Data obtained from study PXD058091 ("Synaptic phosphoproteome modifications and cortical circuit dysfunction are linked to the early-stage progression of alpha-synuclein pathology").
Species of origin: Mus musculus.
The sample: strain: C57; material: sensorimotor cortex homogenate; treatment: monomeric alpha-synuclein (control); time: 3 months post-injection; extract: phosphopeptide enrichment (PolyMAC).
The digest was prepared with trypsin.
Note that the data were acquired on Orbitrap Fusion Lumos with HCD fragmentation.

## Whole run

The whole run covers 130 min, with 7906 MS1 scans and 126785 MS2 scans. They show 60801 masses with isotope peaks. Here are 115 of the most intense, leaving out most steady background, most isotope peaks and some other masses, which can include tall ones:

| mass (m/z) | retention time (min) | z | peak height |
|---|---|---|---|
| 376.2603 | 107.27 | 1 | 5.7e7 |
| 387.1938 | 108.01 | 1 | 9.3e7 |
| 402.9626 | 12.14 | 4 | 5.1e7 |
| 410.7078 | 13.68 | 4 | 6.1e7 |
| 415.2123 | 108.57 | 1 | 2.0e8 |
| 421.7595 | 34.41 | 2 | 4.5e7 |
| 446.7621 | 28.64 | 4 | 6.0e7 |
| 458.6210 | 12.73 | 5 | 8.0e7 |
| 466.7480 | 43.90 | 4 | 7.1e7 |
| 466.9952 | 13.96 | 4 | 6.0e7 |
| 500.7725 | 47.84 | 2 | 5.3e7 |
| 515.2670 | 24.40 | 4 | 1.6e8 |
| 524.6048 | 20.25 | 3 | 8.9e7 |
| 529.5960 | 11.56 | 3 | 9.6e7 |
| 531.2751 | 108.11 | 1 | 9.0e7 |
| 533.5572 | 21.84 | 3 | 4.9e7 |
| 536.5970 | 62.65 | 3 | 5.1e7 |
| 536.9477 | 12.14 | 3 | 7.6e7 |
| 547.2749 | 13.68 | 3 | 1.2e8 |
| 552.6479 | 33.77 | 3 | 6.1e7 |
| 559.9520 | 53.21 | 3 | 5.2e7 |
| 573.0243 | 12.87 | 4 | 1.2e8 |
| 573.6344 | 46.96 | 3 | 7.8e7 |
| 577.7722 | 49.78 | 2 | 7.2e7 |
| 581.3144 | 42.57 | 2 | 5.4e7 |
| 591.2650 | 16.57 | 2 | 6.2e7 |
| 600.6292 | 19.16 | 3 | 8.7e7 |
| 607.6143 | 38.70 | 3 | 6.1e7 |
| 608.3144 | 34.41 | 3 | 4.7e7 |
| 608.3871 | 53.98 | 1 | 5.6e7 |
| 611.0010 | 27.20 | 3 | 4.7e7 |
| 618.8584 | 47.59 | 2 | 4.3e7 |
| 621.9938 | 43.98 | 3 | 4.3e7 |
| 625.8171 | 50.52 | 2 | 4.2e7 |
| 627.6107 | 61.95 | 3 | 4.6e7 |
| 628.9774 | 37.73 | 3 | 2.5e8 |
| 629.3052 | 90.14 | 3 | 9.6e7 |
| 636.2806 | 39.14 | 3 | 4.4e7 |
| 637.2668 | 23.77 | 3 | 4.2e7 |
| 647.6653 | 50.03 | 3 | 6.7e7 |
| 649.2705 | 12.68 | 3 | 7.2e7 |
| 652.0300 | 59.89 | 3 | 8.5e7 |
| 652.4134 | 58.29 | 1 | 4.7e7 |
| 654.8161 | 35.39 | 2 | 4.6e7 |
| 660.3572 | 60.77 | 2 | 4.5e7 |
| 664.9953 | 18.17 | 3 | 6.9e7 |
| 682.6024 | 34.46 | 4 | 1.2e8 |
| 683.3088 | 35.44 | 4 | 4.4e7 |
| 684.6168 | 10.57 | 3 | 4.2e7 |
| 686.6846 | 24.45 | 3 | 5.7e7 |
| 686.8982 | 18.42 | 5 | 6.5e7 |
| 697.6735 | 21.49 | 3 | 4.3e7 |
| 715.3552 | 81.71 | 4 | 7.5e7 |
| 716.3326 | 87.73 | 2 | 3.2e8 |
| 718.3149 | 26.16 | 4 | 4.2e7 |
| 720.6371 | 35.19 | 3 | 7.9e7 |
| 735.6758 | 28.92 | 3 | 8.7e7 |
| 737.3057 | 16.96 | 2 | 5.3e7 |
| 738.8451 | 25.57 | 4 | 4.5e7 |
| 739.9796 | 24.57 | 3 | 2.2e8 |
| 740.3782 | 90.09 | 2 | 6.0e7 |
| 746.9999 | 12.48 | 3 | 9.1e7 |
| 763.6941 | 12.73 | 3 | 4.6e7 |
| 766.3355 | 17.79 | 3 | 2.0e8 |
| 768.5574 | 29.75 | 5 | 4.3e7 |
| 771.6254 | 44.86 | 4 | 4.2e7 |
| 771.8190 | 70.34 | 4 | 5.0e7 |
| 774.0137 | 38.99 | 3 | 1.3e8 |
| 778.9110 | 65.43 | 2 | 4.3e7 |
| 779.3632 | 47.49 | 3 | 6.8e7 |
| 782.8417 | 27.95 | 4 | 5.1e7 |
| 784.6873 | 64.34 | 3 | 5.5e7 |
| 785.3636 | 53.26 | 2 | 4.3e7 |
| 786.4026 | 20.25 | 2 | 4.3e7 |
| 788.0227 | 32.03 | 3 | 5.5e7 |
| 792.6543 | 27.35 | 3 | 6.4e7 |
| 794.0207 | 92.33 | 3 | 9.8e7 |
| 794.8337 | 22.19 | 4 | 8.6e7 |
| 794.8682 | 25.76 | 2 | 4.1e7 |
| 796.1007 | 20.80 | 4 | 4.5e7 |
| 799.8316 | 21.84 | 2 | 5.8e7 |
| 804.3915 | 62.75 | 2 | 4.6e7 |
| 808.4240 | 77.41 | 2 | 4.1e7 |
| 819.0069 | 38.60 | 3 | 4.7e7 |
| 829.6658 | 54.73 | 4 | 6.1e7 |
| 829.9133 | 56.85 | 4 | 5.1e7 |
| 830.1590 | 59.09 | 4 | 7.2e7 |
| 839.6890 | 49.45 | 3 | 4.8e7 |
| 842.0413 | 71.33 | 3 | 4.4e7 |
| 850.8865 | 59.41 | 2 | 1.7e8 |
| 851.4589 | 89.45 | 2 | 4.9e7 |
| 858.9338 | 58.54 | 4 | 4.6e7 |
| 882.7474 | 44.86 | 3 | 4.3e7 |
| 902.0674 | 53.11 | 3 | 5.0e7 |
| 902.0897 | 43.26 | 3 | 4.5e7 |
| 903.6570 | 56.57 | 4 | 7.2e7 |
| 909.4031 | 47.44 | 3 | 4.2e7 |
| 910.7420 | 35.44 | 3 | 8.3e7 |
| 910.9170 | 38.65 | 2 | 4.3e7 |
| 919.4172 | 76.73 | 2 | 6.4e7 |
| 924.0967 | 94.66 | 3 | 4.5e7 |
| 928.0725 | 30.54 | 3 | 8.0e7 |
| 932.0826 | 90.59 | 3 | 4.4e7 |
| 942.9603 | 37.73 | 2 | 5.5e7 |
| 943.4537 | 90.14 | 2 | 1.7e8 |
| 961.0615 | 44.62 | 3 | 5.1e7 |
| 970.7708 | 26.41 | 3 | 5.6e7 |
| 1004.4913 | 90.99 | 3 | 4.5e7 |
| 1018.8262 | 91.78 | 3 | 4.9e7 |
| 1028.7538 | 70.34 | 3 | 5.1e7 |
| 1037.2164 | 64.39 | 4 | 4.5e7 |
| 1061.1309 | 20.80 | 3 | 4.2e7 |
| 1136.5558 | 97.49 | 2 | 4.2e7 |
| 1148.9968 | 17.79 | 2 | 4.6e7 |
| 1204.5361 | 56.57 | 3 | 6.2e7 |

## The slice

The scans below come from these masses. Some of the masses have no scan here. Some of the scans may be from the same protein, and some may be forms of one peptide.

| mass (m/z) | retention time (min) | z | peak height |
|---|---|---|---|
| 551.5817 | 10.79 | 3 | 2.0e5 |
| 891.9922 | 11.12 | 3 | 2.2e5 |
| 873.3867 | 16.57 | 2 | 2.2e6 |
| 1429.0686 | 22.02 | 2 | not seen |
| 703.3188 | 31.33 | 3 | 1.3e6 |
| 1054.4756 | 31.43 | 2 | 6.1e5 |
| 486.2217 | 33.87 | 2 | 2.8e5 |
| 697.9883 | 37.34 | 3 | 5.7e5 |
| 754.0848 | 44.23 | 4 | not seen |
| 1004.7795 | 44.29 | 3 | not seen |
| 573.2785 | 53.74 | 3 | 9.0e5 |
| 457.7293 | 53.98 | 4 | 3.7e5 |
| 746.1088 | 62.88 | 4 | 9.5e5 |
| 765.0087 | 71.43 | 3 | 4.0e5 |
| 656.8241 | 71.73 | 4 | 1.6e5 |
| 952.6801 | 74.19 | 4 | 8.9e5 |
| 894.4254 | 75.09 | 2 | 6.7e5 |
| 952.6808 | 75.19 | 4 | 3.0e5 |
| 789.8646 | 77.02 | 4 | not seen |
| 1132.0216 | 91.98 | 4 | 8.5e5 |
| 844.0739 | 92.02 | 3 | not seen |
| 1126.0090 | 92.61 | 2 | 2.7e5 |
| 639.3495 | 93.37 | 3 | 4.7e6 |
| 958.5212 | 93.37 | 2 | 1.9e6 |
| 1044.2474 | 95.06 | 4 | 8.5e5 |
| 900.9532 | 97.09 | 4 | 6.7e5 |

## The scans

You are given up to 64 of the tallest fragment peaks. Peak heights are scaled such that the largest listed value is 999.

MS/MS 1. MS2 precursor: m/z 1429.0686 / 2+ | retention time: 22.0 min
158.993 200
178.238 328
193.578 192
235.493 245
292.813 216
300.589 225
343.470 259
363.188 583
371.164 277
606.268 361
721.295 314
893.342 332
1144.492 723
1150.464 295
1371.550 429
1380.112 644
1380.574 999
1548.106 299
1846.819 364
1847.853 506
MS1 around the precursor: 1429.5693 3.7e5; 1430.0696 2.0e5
Putative peptide: SGDET[Phospho]PGSEAPGDKAVEEQGDDQDSEK (medium) or S[Phospho]GDETPGSEAPGDKAVEEQGDDQDSEK (very low)
Localization is not certain.
Fragment matches (top candidate):
* 363.188 = y3
* 606.268 = y5
* 721.295 = y6
* 893.342 = y8
* 1150.464 = y10
* 1846.819 = y17
* 1144.492 = y22++

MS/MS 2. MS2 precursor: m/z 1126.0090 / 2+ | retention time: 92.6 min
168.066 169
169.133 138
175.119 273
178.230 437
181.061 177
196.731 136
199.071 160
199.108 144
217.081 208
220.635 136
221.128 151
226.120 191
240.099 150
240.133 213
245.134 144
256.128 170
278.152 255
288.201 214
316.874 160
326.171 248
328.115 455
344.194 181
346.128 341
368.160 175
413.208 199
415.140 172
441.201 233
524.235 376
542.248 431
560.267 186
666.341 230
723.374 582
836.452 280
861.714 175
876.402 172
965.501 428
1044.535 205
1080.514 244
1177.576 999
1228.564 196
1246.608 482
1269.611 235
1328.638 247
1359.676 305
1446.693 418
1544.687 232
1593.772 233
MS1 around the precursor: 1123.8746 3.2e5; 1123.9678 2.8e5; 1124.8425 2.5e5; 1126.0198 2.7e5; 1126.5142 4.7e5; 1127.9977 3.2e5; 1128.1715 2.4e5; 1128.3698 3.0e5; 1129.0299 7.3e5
Putative peptide: ESELTFSLS[Phospho]PDELGTSSIMK (high)
Fragment matches:
* 278.152 = y2
* 666.341 = y6
* 723.374 = y7
* 836.452 = y8
* 965.501 = y9
* 1080.514 = y10
* 1177.576 = y11
* 1544.687 = y14
* 217.081 = b2
* 346.128 = b3
* 560.267 = b5
* 1246.608 = y12-H3PO4
* 1359.676 = y13-H3PO4
* 1446.693 = y14-H3PO4
* 1593.772 = y15-H3PO4
* 199.071 = b2-H2O
* 328.115 = b3-H2O
* 441.201 = b4-H2O
* 542.248 = b5-H2O

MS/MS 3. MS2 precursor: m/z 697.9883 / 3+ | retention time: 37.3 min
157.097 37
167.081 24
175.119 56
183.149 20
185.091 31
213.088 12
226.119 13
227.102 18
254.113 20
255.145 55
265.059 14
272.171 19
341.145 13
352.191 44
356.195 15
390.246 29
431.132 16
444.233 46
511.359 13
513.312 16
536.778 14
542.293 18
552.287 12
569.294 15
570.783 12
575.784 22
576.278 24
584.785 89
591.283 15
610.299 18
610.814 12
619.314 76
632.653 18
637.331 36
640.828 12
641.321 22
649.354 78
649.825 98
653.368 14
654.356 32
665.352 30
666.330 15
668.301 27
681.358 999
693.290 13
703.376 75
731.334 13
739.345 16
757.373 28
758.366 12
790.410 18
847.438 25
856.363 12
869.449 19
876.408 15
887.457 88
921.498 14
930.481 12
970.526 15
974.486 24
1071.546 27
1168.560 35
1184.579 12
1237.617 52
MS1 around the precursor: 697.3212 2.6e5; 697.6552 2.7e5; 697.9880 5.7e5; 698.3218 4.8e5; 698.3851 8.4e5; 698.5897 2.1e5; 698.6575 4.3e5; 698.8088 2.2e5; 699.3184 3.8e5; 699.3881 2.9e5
Putative peptide: MGPSSSPIPS[Phospho]PSPSPTDSKR (fairly high)
Fragment matches:
* 175.119 = y1
* 390.246 = y3
* 703.376 = y6
* 352.191 = y6++
* 790.410 = y7
* 887.457 = y8
* 444.233 = y8++
* 974.486 = y9
* 1071.546 = y10
* 668.301 = y12++
* 869.449 = y8-H2O
* 570.783 = y11-H3PO4++
* 1237.617 = y12-H3PO4
* 619.314 = y12-H3PO4++
* 739.345 = b8-H2O
* 569.294 = int PSSSPI

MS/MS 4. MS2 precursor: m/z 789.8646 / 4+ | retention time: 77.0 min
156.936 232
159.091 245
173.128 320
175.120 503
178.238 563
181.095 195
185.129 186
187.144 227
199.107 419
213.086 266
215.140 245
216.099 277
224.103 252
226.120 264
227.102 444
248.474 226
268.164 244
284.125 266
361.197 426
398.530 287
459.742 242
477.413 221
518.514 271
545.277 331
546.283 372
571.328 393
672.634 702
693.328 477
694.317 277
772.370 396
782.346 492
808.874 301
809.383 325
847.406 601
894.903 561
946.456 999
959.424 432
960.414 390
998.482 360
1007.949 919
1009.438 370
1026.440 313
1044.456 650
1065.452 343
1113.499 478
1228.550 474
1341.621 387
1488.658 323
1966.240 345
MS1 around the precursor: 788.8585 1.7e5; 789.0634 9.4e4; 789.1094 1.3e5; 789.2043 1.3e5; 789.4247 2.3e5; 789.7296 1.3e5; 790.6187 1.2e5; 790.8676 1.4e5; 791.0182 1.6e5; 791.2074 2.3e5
Putative peptide: AALSHSGS[Phospho]PGVVPEGNGAFLDDAHNVSEWR (low) or AALSHS[Phospho]GSPGVVPEGNGAFLDDAHNVSEWR (very low) or AALS[Phospho]HSGSPGVVPEGNGAFLDDAHNVSEWR (very low)
Localization is not certain.
Fragment matches (top candidate):
* 175.120 = y1
* 361.197 = y2
* 998.482 = y8
* 1113.499 = y9
* 1228.550 = y10
* 1341.621 = y11
* 1488.658 = y12
* 808.874 = y14++
* 1044.456 = b11
* 772.370 = y6-H2O
* 693.328 = b8-H3PO4
* 847.406 = b10-H3PO4
* 946.456 = b11-H3PO4
* 1026.440 = b11-H2O
* 284.125 = int PEG
* 159.091 = imm W

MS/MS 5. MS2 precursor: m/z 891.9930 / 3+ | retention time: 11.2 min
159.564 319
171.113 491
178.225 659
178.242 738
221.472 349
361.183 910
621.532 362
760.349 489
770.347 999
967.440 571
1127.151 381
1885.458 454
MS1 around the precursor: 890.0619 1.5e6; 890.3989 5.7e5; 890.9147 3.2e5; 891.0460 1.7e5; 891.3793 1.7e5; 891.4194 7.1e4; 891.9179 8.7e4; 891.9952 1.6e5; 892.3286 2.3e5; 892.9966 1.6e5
Putative peptide: AVEEQGDDQDS[Phospho]EKS[Phospho]KPAGS[Phospho]DGER (low)
Fragment matches:
* 361.183 = y3
* 171.113 = b2
* 770.347 = y8-H3PO4

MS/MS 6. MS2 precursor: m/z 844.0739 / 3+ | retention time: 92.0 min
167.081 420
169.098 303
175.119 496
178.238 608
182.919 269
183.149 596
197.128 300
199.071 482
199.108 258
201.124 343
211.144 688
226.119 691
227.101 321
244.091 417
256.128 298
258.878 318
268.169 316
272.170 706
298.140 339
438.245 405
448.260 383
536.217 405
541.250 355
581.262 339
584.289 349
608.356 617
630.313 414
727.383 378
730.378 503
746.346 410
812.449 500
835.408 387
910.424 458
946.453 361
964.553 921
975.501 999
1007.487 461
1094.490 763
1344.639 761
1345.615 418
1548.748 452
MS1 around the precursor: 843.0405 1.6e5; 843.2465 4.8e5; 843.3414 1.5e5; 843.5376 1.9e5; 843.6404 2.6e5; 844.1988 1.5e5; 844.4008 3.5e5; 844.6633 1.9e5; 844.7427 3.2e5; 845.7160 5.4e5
Putative peptide: TREPFVLEENEIYGFGLPS[Phospho]PR (fairly high)
Fragment matches:
* 175.119 = y1
* 272.170 = y2
* 536.217 = y4
* 910.424 = y8
* 730.378 = b6
* 1344.639 = b11
* 438.245 = y4-H3PO4
* 608.356 = y6-H3PO4
* 812.449 = y8-H3PO4
* 975.501 = y9-H3PO4

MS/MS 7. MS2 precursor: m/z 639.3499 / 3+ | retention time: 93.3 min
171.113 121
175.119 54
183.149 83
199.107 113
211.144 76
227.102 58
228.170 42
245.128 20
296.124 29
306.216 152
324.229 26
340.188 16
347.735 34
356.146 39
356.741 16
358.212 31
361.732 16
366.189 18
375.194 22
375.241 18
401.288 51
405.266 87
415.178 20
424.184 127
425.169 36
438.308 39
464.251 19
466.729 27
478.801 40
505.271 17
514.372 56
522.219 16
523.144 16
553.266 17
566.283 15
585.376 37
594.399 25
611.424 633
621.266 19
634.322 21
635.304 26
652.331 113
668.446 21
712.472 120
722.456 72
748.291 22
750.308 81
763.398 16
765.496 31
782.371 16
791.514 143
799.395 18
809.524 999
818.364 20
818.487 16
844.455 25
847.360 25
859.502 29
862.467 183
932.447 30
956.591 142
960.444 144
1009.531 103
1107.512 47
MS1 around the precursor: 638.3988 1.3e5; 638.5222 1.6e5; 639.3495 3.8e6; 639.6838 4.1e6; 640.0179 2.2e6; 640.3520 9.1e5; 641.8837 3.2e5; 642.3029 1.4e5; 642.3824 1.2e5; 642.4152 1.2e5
Putative peptide: VKS[Phospho]PEEPLFPTPLLLR (high)
Fragment matches:
* 175.119 = y1
* 401.288 = y3
* 514.372 = y4
* 611.424 = y5
* 306.216 = y5++
* 712.472 = y6
* 356.741 = y6++
* 809.524 = y7
* 405.266 = y7++
* 956.591 = y8
* 478.801 = y8++
* 228.170 = b2
* 621.266 = b5
* 750.308 = b6
* 847.360 = b7
* 424.184 = b7++
* 960.444 = b8
* 1107.512 = b9
* 594.399 = y5-NH3
* 347.735 = y6-H2O++
* 791.514 = y7-H2O
* 211.144 = b2-NH3
* 652.331 = b6-H3PO4
* 375.194 = b7-H3PO4++
* 415.178 = b7-H2O++
* 862.467 = b8-H3PO4
* 1009.531 = b9-H3PO4
* 505.271 = b9-H3PO4++
* 932.447 = a8
* 171.113 = int PT-CO
* 199.107 = int PT
* 227.102 = int PE
* 245.128 = int FP
* 324.229 = int PLL
* 340.188 = int EPL
* 356.146 = int PEE
* 358.212 = int PLF
* 523.144 = int S[Phospho]PEE
* 566.283 = int PEEPL

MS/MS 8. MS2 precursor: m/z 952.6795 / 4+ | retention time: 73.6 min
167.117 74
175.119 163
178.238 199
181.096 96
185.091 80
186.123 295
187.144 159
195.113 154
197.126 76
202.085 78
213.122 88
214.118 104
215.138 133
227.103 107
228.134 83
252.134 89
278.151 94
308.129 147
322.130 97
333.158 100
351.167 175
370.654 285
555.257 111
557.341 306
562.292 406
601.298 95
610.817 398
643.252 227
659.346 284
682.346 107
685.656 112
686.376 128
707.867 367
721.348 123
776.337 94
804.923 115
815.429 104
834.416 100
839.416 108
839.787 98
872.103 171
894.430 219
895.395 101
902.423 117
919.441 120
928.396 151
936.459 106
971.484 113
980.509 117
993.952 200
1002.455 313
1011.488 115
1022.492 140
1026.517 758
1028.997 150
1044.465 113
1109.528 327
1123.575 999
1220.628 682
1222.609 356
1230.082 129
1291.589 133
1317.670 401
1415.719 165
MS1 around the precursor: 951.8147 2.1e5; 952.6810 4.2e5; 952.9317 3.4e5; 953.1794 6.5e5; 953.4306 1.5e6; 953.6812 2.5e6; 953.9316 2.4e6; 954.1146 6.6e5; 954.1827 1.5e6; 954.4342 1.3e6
Putative peptide: TLGSQSFNTSDSTMLT[Phospho]PPSS[Phospho]PPPPPPPNEEPATLR (very low) or TLGSQSFNTS[Phospho]DSTMLTPPSS[Phospho]PPPPPPPNEEPATLR (very low) or TLGSQSFNTSDS[Phospho]TMLTPPSS[Phospho]PPPPPPPNEEPATLR (very low) or TLGSQSFNTSDST[Phospho]MLTPPSS[Phospho]PPPPPPPNEEPATLR (very low)
Localization is not certain.
Fragment matches (top candidate):
* 175.119 = y1
* 557.341 = y5
* 686.376 = y6
* 815.429 = y7
* 1026.517 = y9
* 1123.575 = y10
* 562.292 = y10++
* 1220.628 = y11
* 610.817 = y11++
* 1317.670 = y12
* 659.346 = y12++
* 707.867 = y13++
* 804.923 = y15++
* 1028.997 = y19++
* 215.138 = b2
* 721.348 = b7
* 936.459 = b9
* 186.123 = y3-H2O++
* 197.126 = b2-H2O
* 187.144 = a2
* 167.117 = int PP-CO
* 185.091 = int PS
* 195.113 = int PP
* 227.103 = int EP
* 643.252 = int PPSS[Phospho]PP

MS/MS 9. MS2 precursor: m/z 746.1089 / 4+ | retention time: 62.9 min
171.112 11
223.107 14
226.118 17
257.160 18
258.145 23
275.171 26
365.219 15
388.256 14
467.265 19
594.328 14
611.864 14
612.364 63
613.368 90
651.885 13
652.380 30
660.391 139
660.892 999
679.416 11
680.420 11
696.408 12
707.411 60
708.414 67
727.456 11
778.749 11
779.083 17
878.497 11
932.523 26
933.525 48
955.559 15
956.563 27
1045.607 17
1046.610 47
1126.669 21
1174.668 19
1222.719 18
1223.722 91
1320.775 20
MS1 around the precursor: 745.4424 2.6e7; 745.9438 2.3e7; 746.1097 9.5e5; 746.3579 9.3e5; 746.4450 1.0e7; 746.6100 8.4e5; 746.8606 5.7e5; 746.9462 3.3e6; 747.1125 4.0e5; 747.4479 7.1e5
Putative peptide: unassigned

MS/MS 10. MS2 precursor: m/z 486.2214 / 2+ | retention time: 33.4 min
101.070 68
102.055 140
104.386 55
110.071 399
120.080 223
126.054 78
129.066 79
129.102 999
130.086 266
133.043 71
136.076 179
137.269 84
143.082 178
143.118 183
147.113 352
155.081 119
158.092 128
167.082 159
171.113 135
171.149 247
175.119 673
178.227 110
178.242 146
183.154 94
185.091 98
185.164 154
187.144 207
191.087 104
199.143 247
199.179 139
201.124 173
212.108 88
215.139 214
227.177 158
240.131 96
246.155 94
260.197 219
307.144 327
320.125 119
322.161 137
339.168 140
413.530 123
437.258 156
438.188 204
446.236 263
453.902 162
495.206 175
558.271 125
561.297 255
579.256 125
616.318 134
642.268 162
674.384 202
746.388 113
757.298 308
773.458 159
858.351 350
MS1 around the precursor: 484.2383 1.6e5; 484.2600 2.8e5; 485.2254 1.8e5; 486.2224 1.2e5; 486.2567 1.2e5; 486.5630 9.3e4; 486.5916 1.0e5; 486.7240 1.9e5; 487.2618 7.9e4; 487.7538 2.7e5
Putative peptide: ITDFGMC[Carbamidomethyl]K (high)
Fragment matches:
* 147.113 = y1
* 307.144 = y2
* 438.188 = y3
* 495.206 = y4
* 642.268 = y5
* 757.298 = y6
* 858.351 = y7
* 215.139 = b2
* 129.102 = y1-H2O
* 130.086 = y1-NH3
* 187.144 = a2
* 320.125 = int DFG
* 120.080 = imm F
* 133.043 = imm C(cam)

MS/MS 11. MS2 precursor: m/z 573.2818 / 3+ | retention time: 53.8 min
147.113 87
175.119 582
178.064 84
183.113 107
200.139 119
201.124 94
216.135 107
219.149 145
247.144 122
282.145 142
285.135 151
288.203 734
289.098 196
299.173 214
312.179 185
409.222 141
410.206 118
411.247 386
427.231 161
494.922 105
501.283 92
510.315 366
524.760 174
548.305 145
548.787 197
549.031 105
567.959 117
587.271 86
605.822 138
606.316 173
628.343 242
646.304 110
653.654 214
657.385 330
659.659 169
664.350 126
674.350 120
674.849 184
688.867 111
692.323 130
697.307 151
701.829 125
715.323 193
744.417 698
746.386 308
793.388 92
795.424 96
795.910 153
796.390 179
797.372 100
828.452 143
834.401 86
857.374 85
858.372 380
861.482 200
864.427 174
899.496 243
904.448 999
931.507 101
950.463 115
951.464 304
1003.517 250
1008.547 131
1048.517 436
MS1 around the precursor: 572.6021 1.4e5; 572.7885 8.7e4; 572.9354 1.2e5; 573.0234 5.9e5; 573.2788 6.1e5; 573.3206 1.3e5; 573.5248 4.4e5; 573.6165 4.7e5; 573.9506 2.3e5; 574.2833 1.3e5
Putative peptide: QGLQC[Carbamidomethyl]QVC[Carbamidomethyl]SFVVHR (high)
Fragment matches:
* 175.119 = y1
* 312.179 = y2
* 411.247 = y3
* 510.315 = y4
* 657.385 = y5
* 744.417 = y6
* 904.448 = y7
* 1003.517 = y8
* 646.304 = y10++
* 299.173 = b3
* 427.231 = b4
* 715.323 = b6
* 701.829 = y11-NH3++
* 282.145 = b3-NH3
* 409.222 = b4-H2O
* 410.206 = b4-NH3
* 697.307 = b6-H2O
* 219.149 = int FV-CO
* 247.144 = int FV
* 289.098 = int QC[Carbamidomethyl]

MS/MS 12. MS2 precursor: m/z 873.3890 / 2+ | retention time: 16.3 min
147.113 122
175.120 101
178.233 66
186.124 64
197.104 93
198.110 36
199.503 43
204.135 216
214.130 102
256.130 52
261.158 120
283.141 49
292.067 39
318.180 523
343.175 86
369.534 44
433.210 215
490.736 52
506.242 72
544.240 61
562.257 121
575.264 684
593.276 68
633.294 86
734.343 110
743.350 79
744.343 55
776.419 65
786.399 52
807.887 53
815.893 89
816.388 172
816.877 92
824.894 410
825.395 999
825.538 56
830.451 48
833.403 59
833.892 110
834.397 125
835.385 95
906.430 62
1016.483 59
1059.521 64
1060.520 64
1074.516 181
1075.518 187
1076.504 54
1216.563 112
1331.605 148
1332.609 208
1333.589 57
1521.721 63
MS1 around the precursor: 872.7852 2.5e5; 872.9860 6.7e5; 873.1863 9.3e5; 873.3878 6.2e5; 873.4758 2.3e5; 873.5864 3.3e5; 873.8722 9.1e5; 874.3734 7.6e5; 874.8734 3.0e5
Putative peptide: GREYS[Phospho]PAATTAENGGGK (fairly high)
Fragment matches:
* 147.113 = y1
* 204.135 = y2
* 261.158 = y3
* 318.180 = y4
* 834.397 = y9
* 214.130 = b2
* 343.175 = b3
* 506.242 = b4
* 186.124 = y2-H2O
* 544.240 = y6-NH3
* 816.388 = y9-H2O
* 197.104 = b2-NH3
* 575.264 = b5-H3PO4
* 743.350 = b7-H3PO4
* 1016.483 = b10-H3PO4
* 1216.563 = b12-H3PO4

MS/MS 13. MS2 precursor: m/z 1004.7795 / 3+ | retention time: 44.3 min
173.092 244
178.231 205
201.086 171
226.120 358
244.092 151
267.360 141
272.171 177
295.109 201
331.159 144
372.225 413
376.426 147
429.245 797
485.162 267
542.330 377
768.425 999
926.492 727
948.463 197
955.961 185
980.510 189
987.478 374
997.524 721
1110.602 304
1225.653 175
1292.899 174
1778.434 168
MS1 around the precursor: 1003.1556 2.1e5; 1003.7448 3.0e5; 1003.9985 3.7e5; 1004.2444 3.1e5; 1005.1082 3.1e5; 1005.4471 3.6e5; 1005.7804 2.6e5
Putative peptide: SKDKWSTDQEDGS[Phospho]DQDLAGTPELGPQK (very low) or SKDKWS[Phospho]TDQEDGSDQDLAGTPELGPQK (very low) or SKDKWST[Phospho]DQEDGSDQDLAGTPELGPQK (very low) or S[Phospho]KDKWSTDQEDGSDQDLAGTPELGPQK (very low)
Localization is not certain.
Fragment matches (top candidate):
* 372.225 = y3
* 429.245 = y4
* 542.330 = y5
* 768.425 = y7
* 926.492 = y9
* 997.524 = y10
* 1110.602 = y11
* 1225.653 = y12
* 331.159 = b3
* 980.510 = y10-NH3
* 226.120 = int PQ
* 244.092 = int DQ

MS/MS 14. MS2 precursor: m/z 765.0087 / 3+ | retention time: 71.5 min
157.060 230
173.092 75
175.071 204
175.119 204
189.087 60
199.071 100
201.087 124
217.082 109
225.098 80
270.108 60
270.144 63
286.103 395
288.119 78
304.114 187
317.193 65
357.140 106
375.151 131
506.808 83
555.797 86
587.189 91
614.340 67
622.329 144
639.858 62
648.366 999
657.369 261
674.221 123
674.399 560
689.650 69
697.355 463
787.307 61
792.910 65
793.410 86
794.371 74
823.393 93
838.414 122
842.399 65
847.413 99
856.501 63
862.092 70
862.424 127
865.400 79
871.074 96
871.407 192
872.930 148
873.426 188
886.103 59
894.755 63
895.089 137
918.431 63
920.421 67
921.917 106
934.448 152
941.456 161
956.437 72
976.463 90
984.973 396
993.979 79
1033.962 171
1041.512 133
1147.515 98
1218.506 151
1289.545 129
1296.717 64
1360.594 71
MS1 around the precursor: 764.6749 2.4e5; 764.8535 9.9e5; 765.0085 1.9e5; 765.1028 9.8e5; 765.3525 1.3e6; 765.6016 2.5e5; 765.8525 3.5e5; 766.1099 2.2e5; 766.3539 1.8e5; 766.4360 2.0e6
Putative peptide: RQLS[Phospho]FSEDSDLSSDDILER picked at isotope +1 (low) or RQLSFS[Phospho]EDSDLSSDDILER picked at isotope +1 (very low) or RQLSFSEDS[Phospho]DLSSDDILER picked at isotope +1 (very low)
Localization is not certain.
Fragment matches (top candidate):
* 175.119 = y1
* 847.413 = y7
* 934.448 = y8
* 614.340 = b5-H3PO4
* 1147.515 = b10-H3PO4

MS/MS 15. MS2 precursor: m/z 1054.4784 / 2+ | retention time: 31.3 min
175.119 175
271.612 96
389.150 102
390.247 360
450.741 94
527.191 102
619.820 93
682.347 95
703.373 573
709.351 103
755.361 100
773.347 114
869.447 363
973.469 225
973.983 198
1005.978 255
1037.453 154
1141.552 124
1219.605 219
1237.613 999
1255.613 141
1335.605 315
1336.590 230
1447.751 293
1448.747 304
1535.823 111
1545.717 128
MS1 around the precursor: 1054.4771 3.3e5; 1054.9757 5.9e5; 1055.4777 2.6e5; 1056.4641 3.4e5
Against scan 3, the neutral mass is about 16.00 Da heavier. Recurring here: that scan's y1, y3 and y6.
Putative peptide: M[Oxidation]GPSSSPIPSPSPS[Phospho]PTDSKR (fairly high)
Fragment matches:
* 175.119 = y1
* 390.247 = y3
* 703.373 = y6
* 1335.605 = y12
* 1545.717 = y14
* 389.150 = b4
* 773.347 = b8
* 869.447 = y8-H3PO4
* 1237.613 = y12-H3PO4
* 1447.751 = y14-H3PO4
* 709.351 = b8-CH4SO
* 1448.747 = y14-H3PO4 isotope

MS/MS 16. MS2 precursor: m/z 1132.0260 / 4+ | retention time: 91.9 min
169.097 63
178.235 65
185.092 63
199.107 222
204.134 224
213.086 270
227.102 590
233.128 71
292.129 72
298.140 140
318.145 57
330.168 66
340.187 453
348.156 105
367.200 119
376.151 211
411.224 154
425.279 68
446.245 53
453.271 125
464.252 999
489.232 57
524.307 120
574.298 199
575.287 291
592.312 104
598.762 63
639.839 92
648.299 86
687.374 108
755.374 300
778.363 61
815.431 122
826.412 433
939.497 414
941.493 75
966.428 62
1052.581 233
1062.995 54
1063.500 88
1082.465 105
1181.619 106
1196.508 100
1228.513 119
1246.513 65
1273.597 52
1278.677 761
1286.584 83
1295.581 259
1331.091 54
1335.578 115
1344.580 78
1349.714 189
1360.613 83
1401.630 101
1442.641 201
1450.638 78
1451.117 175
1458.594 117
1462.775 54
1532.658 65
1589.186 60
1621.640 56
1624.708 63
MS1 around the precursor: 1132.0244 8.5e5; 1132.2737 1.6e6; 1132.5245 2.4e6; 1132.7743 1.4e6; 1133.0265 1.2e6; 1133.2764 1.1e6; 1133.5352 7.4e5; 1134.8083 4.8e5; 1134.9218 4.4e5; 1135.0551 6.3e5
Putative peptide: ITDFGMC[Carbamidomethyl]KENVFPGS[Phospho]TTRTFC[Carbamidomethyl]GTPDYIAPEIIAYQPYGK (very low) or ITDFGMC[Carbamidomethyl]KENVFPGSTTRTFC[Carbamidomethyl]GT[Phospho]PDYIAPEIIAYQPYGK (very low) or ITDFGMC[Carbamidomethyl]KENVFPGSTTRT[Phospho]FC[Carbamidomethyl]GTPDYIAPEIIAYQPYGK (very low) or ITDFGMC[Carbamidomethyl]KENVFPGST[Phospho]TRTFC[Carbamidomethyl]GTPDYIAPEIIAYQPYGK (very low)
Localization is not certain.
Fragment matches (top candidate):
* 204.134 = y2
* 367.200 = y3
* 464.252 = y4
* 592.312 = y5
* 755.374 = y6
* 826.412 = y7
* 939.497 = y8
* 1052.581 = y9
* 1181.619 = y10
* 1278.677 = y11
* 639.839 = y11++
* 1349.714 = y12
* 330.168 = b3
* 1082.465 = b9
* 1196.508 = b10
* 598.762 = b10++
* 1295.581 = b11
* 648.299 = b11++
* 1442.641 = b12
* 1344.580 = b23++
* 446.245 = y4-H2O
* 575.287 = y5-NH3
* 1062.995 = b19-H3PO4++
* 1335.578 = b23-H2O++
* 1401.630 = b25-H3PO4++
* 169.097 = int AP
* 185.092 = int PD-CO
* 199.107 = int TP
* 213.086 = int PD
* 227.102 = int PE
* 292.129 = int YQ
* 298.140 = int APE
* 318.145 = int PYG
* 340.187 = int PEI
* 376.151 = int PDY
* 411.224 = int IAPE
* 453.271 = int PEII
* 489.232 = int PDYI
* 524.307 = int PEIIA
* 687.374 = int PEIIAY
* 1063.500 = b19-H3PO4++ isotope

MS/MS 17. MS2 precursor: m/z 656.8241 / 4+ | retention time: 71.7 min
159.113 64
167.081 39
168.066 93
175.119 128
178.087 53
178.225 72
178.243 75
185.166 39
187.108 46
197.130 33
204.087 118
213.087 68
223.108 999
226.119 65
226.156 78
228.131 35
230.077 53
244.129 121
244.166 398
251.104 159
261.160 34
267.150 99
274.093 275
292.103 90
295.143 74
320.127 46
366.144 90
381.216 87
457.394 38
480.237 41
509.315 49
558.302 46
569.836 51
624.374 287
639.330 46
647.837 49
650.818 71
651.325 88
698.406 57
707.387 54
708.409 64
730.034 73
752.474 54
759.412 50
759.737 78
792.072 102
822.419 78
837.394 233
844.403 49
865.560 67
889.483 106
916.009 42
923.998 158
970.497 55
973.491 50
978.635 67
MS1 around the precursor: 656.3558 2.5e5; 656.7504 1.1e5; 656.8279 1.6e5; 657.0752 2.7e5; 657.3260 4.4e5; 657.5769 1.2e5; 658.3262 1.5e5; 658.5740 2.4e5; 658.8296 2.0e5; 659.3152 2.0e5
Putative peptide: SYSVDKS[Phospho]PQDEGLC[Carbamidomethyl]LLKPPSVPK (fairly high)
Fragment matches:
* 244.166 = y2
* 624.374 = y6
* 752.474 = y7
* 865.560 = y8
* 978.635 = y9
* 569.836 = y10++
* 889.483 = y16++
* 730.034 = y19+++
* 792.072 = y21+++
* 251.104 = b2
* 226.156 = y2-H2O
* 509.315 = y5-H2O
* 923.998 = y17-H3PO4++
* 320.127 = b3-H2O
* 223.108 = a2
* 159.113 = int SV-CO
* 187.108 = int SV
* 197.130 = int VP
* 226.119 = int PQ
* 244.129 = int DK
* 381.216 = int PPSV

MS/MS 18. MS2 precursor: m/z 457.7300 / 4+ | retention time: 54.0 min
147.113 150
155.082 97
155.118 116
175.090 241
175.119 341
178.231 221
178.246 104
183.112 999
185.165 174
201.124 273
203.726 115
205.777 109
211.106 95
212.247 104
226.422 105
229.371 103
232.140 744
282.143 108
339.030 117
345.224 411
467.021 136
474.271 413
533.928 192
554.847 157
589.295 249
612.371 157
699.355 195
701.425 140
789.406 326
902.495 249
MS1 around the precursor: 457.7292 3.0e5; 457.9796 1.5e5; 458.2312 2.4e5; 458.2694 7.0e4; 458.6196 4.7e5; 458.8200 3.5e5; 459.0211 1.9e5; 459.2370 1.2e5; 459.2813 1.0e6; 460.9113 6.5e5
Putative peptide: EVAMDDHKLSLDELGR (high)
Fragment matches:
* 175.119 = y1
* 232.140 = y2
* 345.224 = y3
* 474.271 = y4
* 589.295 = y5
* 789.406 = y7
* 902.495 = y8
* 699.355 = y12++
* 533.928 = y14+++
* 211.106 = b2-H2O
* 282.143 = b3-H2O
* 201.124 = a2

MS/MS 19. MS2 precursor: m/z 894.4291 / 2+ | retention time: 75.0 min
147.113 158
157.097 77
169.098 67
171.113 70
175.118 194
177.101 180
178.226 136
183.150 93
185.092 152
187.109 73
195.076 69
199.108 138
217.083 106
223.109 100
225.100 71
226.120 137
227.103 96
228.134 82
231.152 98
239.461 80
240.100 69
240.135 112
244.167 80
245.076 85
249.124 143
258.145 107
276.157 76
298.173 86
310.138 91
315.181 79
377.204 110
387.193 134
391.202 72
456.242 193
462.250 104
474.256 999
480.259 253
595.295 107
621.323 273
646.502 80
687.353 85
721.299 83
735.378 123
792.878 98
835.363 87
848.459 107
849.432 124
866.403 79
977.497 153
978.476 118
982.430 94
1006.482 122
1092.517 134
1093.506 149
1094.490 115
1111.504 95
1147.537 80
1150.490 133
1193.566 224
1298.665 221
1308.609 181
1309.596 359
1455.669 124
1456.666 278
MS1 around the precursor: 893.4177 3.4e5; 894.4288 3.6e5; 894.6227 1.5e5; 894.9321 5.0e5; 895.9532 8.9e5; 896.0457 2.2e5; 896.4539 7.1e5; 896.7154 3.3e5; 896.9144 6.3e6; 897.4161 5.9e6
Putative peptide: GFKFDTDELNFPTEK (high)
Fragment matches:
* 147.113 = y1
* 276.157 = y2
* 377.204 = y3
* 474.256 = y4
* 621.323 = y5
* 735.378 = y6
* 848.459 = y7
* 977.497 = y8
* 1092.517 = y9
* 1193.566 = y10
* 1308.609 = y11
* 1455.669 = y12
* 480.259 = b4
* 595.295 = b5
* 258.145 = y2-H2O
* 456.242 = y4-H2O
* 315.181 = b3-H2O
* 462.250 = b4-H2O
* 1150.490 = b10-NH3
* 177.101 = a2
* 171.113 = int PT-CO
* 199.108 = int PT
* 217.083 = int DT
* 228.134 = int LN
* 245.076 = int DE
* 391.202 = int KFD

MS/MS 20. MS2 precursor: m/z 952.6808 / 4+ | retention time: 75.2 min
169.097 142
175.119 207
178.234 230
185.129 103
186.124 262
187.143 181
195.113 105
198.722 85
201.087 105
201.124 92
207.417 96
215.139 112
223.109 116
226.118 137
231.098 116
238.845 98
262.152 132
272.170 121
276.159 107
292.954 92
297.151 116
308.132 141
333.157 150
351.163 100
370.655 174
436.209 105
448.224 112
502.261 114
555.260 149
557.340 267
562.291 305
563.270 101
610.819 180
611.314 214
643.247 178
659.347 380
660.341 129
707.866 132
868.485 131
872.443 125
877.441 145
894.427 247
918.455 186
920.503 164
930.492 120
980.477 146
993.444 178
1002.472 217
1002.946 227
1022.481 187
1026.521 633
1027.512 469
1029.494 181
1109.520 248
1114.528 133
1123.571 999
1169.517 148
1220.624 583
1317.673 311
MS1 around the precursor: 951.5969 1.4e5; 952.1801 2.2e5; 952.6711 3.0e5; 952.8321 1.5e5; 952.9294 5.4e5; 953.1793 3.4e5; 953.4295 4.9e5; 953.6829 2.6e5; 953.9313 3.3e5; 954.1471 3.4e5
Putative peptide: TLGS[Phospho]QSFNTSDSTMLTPPSS[Phospho]PPPPPPPNEEPATLR (very low) or TLGSQS[Phospho]FNTSDSTMLTPPSS[Phospho]PPPPPPPNEEPATLR (very low) or TLGSQSFNTSDSTMLT[Phospho]PPSS[Phospho]PPPPPPPNEEPATLR (very low) or TLGSQSFNTS[Phospho]DSTMLTPPSS[Phospho]PPPPPPPNEEPATLR (very low)
Localization is not certain.
Fragment matches (top candidate):
* 175.119 = y1
* 557.340 = y5
* 1026.521 = y9
* 1123.571 = y10
* 562.291 = y10++
* 1220.624 = y11
* 610.819 = y11++
* 1317.673 = y12
* 659.347 = y12++
* 707.866 = y13++
* 980.477 = y18++
* 215.139 = b2
* 186.124 = y3-H2O++
* 187.143 = a2
* 169.097 = int PA
* 195.113 = int PP
* 643.247 = int PPSS[Phospho]PP

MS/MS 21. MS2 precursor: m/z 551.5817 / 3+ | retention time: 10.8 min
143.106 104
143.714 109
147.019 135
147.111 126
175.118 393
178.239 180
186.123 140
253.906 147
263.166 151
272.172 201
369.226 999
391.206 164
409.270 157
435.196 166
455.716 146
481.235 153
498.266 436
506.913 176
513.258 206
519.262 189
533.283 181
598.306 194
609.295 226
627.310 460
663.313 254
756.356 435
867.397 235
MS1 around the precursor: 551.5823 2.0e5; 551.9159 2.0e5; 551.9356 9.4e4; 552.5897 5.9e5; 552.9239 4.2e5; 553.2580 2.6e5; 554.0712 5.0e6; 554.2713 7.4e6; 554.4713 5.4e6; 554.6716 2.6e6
Putative peptide: RKTS[Phospho]QSEEEEPPR (low) or RKTSQS[Phospho]EEEEPPR (very low) or RKT[Phospho]SQSEEEEPPR (very low)
Localization is not certain.
Fragment matches (top candidate):
* 175.118 = y1
* 272.172 = y2
* 369.226 = y3
* 498.266 = y4
* 627.310 = y5
* 756.356 = y6
* 143.106 = b2++
* 481.235 = y4-NH3
* 609.295 = y5-H2O
* 867.397 = y7-H2O

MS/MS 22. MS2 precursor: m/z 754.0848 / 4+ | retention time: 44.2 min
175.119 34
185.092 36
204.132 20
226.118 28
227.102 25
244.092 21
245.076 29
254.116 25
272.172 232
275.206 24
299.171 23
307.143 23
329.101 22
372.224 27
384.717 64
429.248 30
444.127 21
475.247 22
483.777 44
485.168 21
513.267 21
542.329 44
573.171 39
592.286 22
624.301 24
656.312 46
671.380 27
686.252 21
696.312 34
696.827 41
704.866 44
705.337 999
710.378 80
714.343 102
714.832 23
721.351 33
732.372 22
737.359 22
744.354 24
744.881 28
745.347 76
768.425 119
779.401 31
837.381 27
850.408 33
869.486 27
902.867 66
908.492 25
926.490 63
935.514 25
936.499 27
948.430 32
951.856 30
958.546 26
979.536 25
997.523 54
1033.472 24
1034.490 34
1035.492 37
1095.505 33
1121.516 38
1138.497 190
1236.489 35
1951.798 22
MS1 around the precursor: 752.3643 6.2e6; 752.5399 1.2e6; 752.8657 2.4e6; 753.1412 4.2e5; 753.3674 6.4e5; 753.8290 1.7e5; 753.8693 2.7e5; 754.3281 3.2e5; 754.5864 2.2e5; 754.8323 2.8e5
Putative peptide: SKDKWSTDQEDGS[Phospho]DQDLAGTPELGPQK picked at isotope +1 (medium) or SKDKWST[Phospho]DQEDGSDQDLAGTPELGPQK picked at isotope +1 (very low)
Localization is not certain.
Fragment matches (top candidate):
* 372.224 = y3
* 429.248 = y4
* 542.329 = y5
* 671.380 = y6
* 768.425 = y7
* 384.717 = y7++
* 869.486 = y8
* 926.490 = y9
* 997.523 = y10
* 732.372 = b6
* 948.430 = b8
* 951.856 = b16++
* 908.492 = y9-H2O
* 979.536 = y10-H2O
* 714.343 = b6-H2O
* 902.867 = b16-H3PO4++

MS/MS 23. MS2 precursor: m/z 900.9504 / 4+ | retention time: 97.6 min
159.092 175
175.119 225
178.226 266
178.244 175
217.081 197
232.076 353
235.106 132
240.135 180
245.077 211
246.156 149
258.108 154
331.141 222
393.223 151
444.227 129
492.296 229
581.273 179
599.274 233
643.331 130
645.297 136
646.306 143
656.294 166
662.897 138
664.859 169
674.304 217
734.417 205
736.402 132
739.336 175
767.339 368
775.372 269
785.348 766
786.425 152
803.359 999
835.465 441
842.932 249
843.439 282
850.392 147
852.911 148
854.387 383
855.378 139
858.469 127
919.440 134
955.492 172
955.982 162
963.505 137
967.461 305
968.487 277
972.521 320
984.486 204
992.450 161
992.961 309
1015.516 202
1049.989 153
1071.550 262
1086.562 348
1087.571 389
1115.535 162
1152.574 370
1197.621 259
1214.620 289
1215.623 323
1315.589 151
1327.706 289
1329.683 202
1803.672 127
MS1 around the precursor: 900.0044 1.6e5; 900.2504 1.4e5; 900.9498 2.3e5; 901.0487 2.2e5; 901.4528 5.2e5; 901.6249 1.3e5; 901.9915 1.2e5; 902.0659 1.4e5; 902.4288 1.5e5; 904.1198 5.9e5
Putative peptide: AC[Carbamidomethyl]VIHGTDLKDFTSEQIDEILQNHTEIVFAR picked at isotope +1 (fairly high)
Fragment matches:
* 175.119 = y1
* 246.156 = y2
* 393.223 = y3
* 492.296 = y4
* 734.417 = y6
* 835.465 = y7
* 972.521 = y8
* 1086.562 = y9
* 1214.620 = y10
* 1327.706 = y11
* 842.932 = y14++
* 963.505 = y16++
* 1071.550 = y18++
* 232.076 = b2
* 331.141 = b3
* 444.227 = b4
* 854.387 = b8
* 967.461 = b9
* 955.492 = y8-NH3
* 843.439 = y14++ isotope
* 1087.571 = y9 isotope
* 1215.623 = y10 isotope

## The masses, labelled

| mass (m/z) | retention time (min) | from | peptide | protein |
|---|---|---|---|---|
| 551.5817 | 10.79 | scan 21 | RKTS[Phospho]QSEEEEPPR (site uncertain) | Mical3 |
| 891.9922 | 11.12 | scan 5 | AVEEQGDDQDS[Phospho]EKS[Phospho]KPAGS[Phospho]DGER (only a guess) | Hnrnpul2, if the peptide is right |
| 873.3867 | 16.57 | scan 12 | GREYS[Phospho]PAATTAENGGGK | Atp1a2 |
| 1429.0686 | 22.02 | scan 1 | SGDET[Phospho]PGSEAPGDKAVEEQGDDQDSEK (site uncertain) | Hnrnpul2 |
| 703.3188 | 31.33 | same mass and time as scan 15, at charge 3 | M[Oxidation]GPSSSPIPSPSPS[Phospho]PTDSKR | Prkcg |
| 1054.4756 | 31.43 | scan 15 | M[Oxidation]GPSSSPIPSPSPS[Phospho]PTDSKR | Prkcg |
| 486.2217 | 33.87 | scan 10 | ITDFGMC[Carbamidomethyl]K | Prkcg |
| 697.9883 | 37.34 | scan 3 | MGPSSSPIPS[Phospho]PSPSPTDSKR | Prkcg |
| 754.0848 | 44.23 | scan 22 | SKDKWSTDQEDGS[Phospho]DQDLAGTPELGPQK picked at isotope +1 (site uncertain) | Cobl |
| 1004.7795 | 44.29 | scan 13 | SKDKWSTDQEDGS[Phospho]DQDLAGTPELGPQK (site uncertain) | Cobl |
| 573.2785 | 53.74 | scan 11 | QGLQC[Carbamidomethyl]QVC[Carbamidomethyl]SFVVHR | Prkcg |
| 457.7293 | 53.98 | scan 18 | EVAMDDHKLSLDELGR | Atp1a2 |
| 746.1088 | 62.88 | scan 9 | unlabelled | - |
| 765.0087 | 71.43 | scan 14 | RQLS[Phospho]FSEDSDLSSDDILER picked at isotope +1 (only a guess) | Mical3, if the peptide is right |
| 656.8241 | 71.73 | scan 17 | SYSVDKS[Phospho]PQDEGLC[Carbamidomethyl]LLKPPSVPK | Mical3 |
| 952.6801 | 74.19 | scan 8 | TLGSQSFNTSDSTMLT[Phospho]PPSS[Phospho]PPPPPPPNEEPATLR (only a guess) | Mical3, if the peptide is right |
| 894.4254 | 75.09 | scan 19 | GFKFDTDELNFPTEK | Atp1a2 |
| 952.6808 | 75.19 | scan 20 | TLGS[Phospho]QSFNTSDSTMLTPPSS[Phospho]PPPPPPPNEEPATLR (only a guess) | Mical3, if the peptide is right |
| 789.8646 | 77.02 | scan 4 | AALSHSGS[Phospho]PGVVPEGNGAFLDDAHNVSEWR (site uncertain) | Vps13d |
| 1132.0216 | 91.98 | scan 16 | ITDFGMC[Carbamidomethyl]KENVFPGS[Phospho]TTRTFC[Carbamidomethyl]GTPDYIAPEIIAYQPYGK (site uncertain) | Prkcg |
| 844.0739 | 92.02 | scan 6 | TREPFVLEENEIYGFGLPS[Phospho]PR | Vps13d |
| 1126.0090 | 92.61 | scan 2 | ESELTFSLS[Phospho]PDELGTSSIMK | Vps13d |
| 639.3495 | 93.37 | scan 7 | VKS[Phospho]PEEPLFPTPLLLR | Mical3 |
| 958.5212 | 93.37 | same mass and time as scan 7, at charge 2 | VKS[Phospho]PEEPLFPTPLLLR | Mical3 |
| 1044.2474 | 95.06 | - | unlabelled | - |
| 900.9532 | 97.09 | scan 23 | AC[Carbamidomethyl]VIHGTDLKDFTSEQIDEILQNHTEIVFAR picked at isotope +1 | Atp1a3 |

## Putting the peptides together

- Scans 2, 4 and 6: 3 peptides of Vacuolar protein sorting 13D (Vps13d, B1ART2). These scans cover residues 1350-1370, 1506-1525 and 2913-2942 of its 4390 residues.
- Scans 3, 10, 11, 15 and 16: 4 peptides of Protein kinase C gamma type (Prkcg, P63318). These scans cover residues 62-75, 317-336 and 496-534 of its 697 residues.
- Scans 7, 17 and 21: 3 peptides of [F-actin]-monooxygenase MICAL3 (Mical3, Q8CJ19). These scans cover residues 682-694, 1185-1200 and 1363-1385 of its 1993 residues. Scans 8, 14 and 20 may belong here too.
- Scans 12, 18 and 19: 3 peptides of Sodium/potassium-transporting ATPase subunit alpha-2 (Atp1a2, Q6PIE5). These scans cover residues 6-22, 36-51 and 565-579 of its 1020 residues.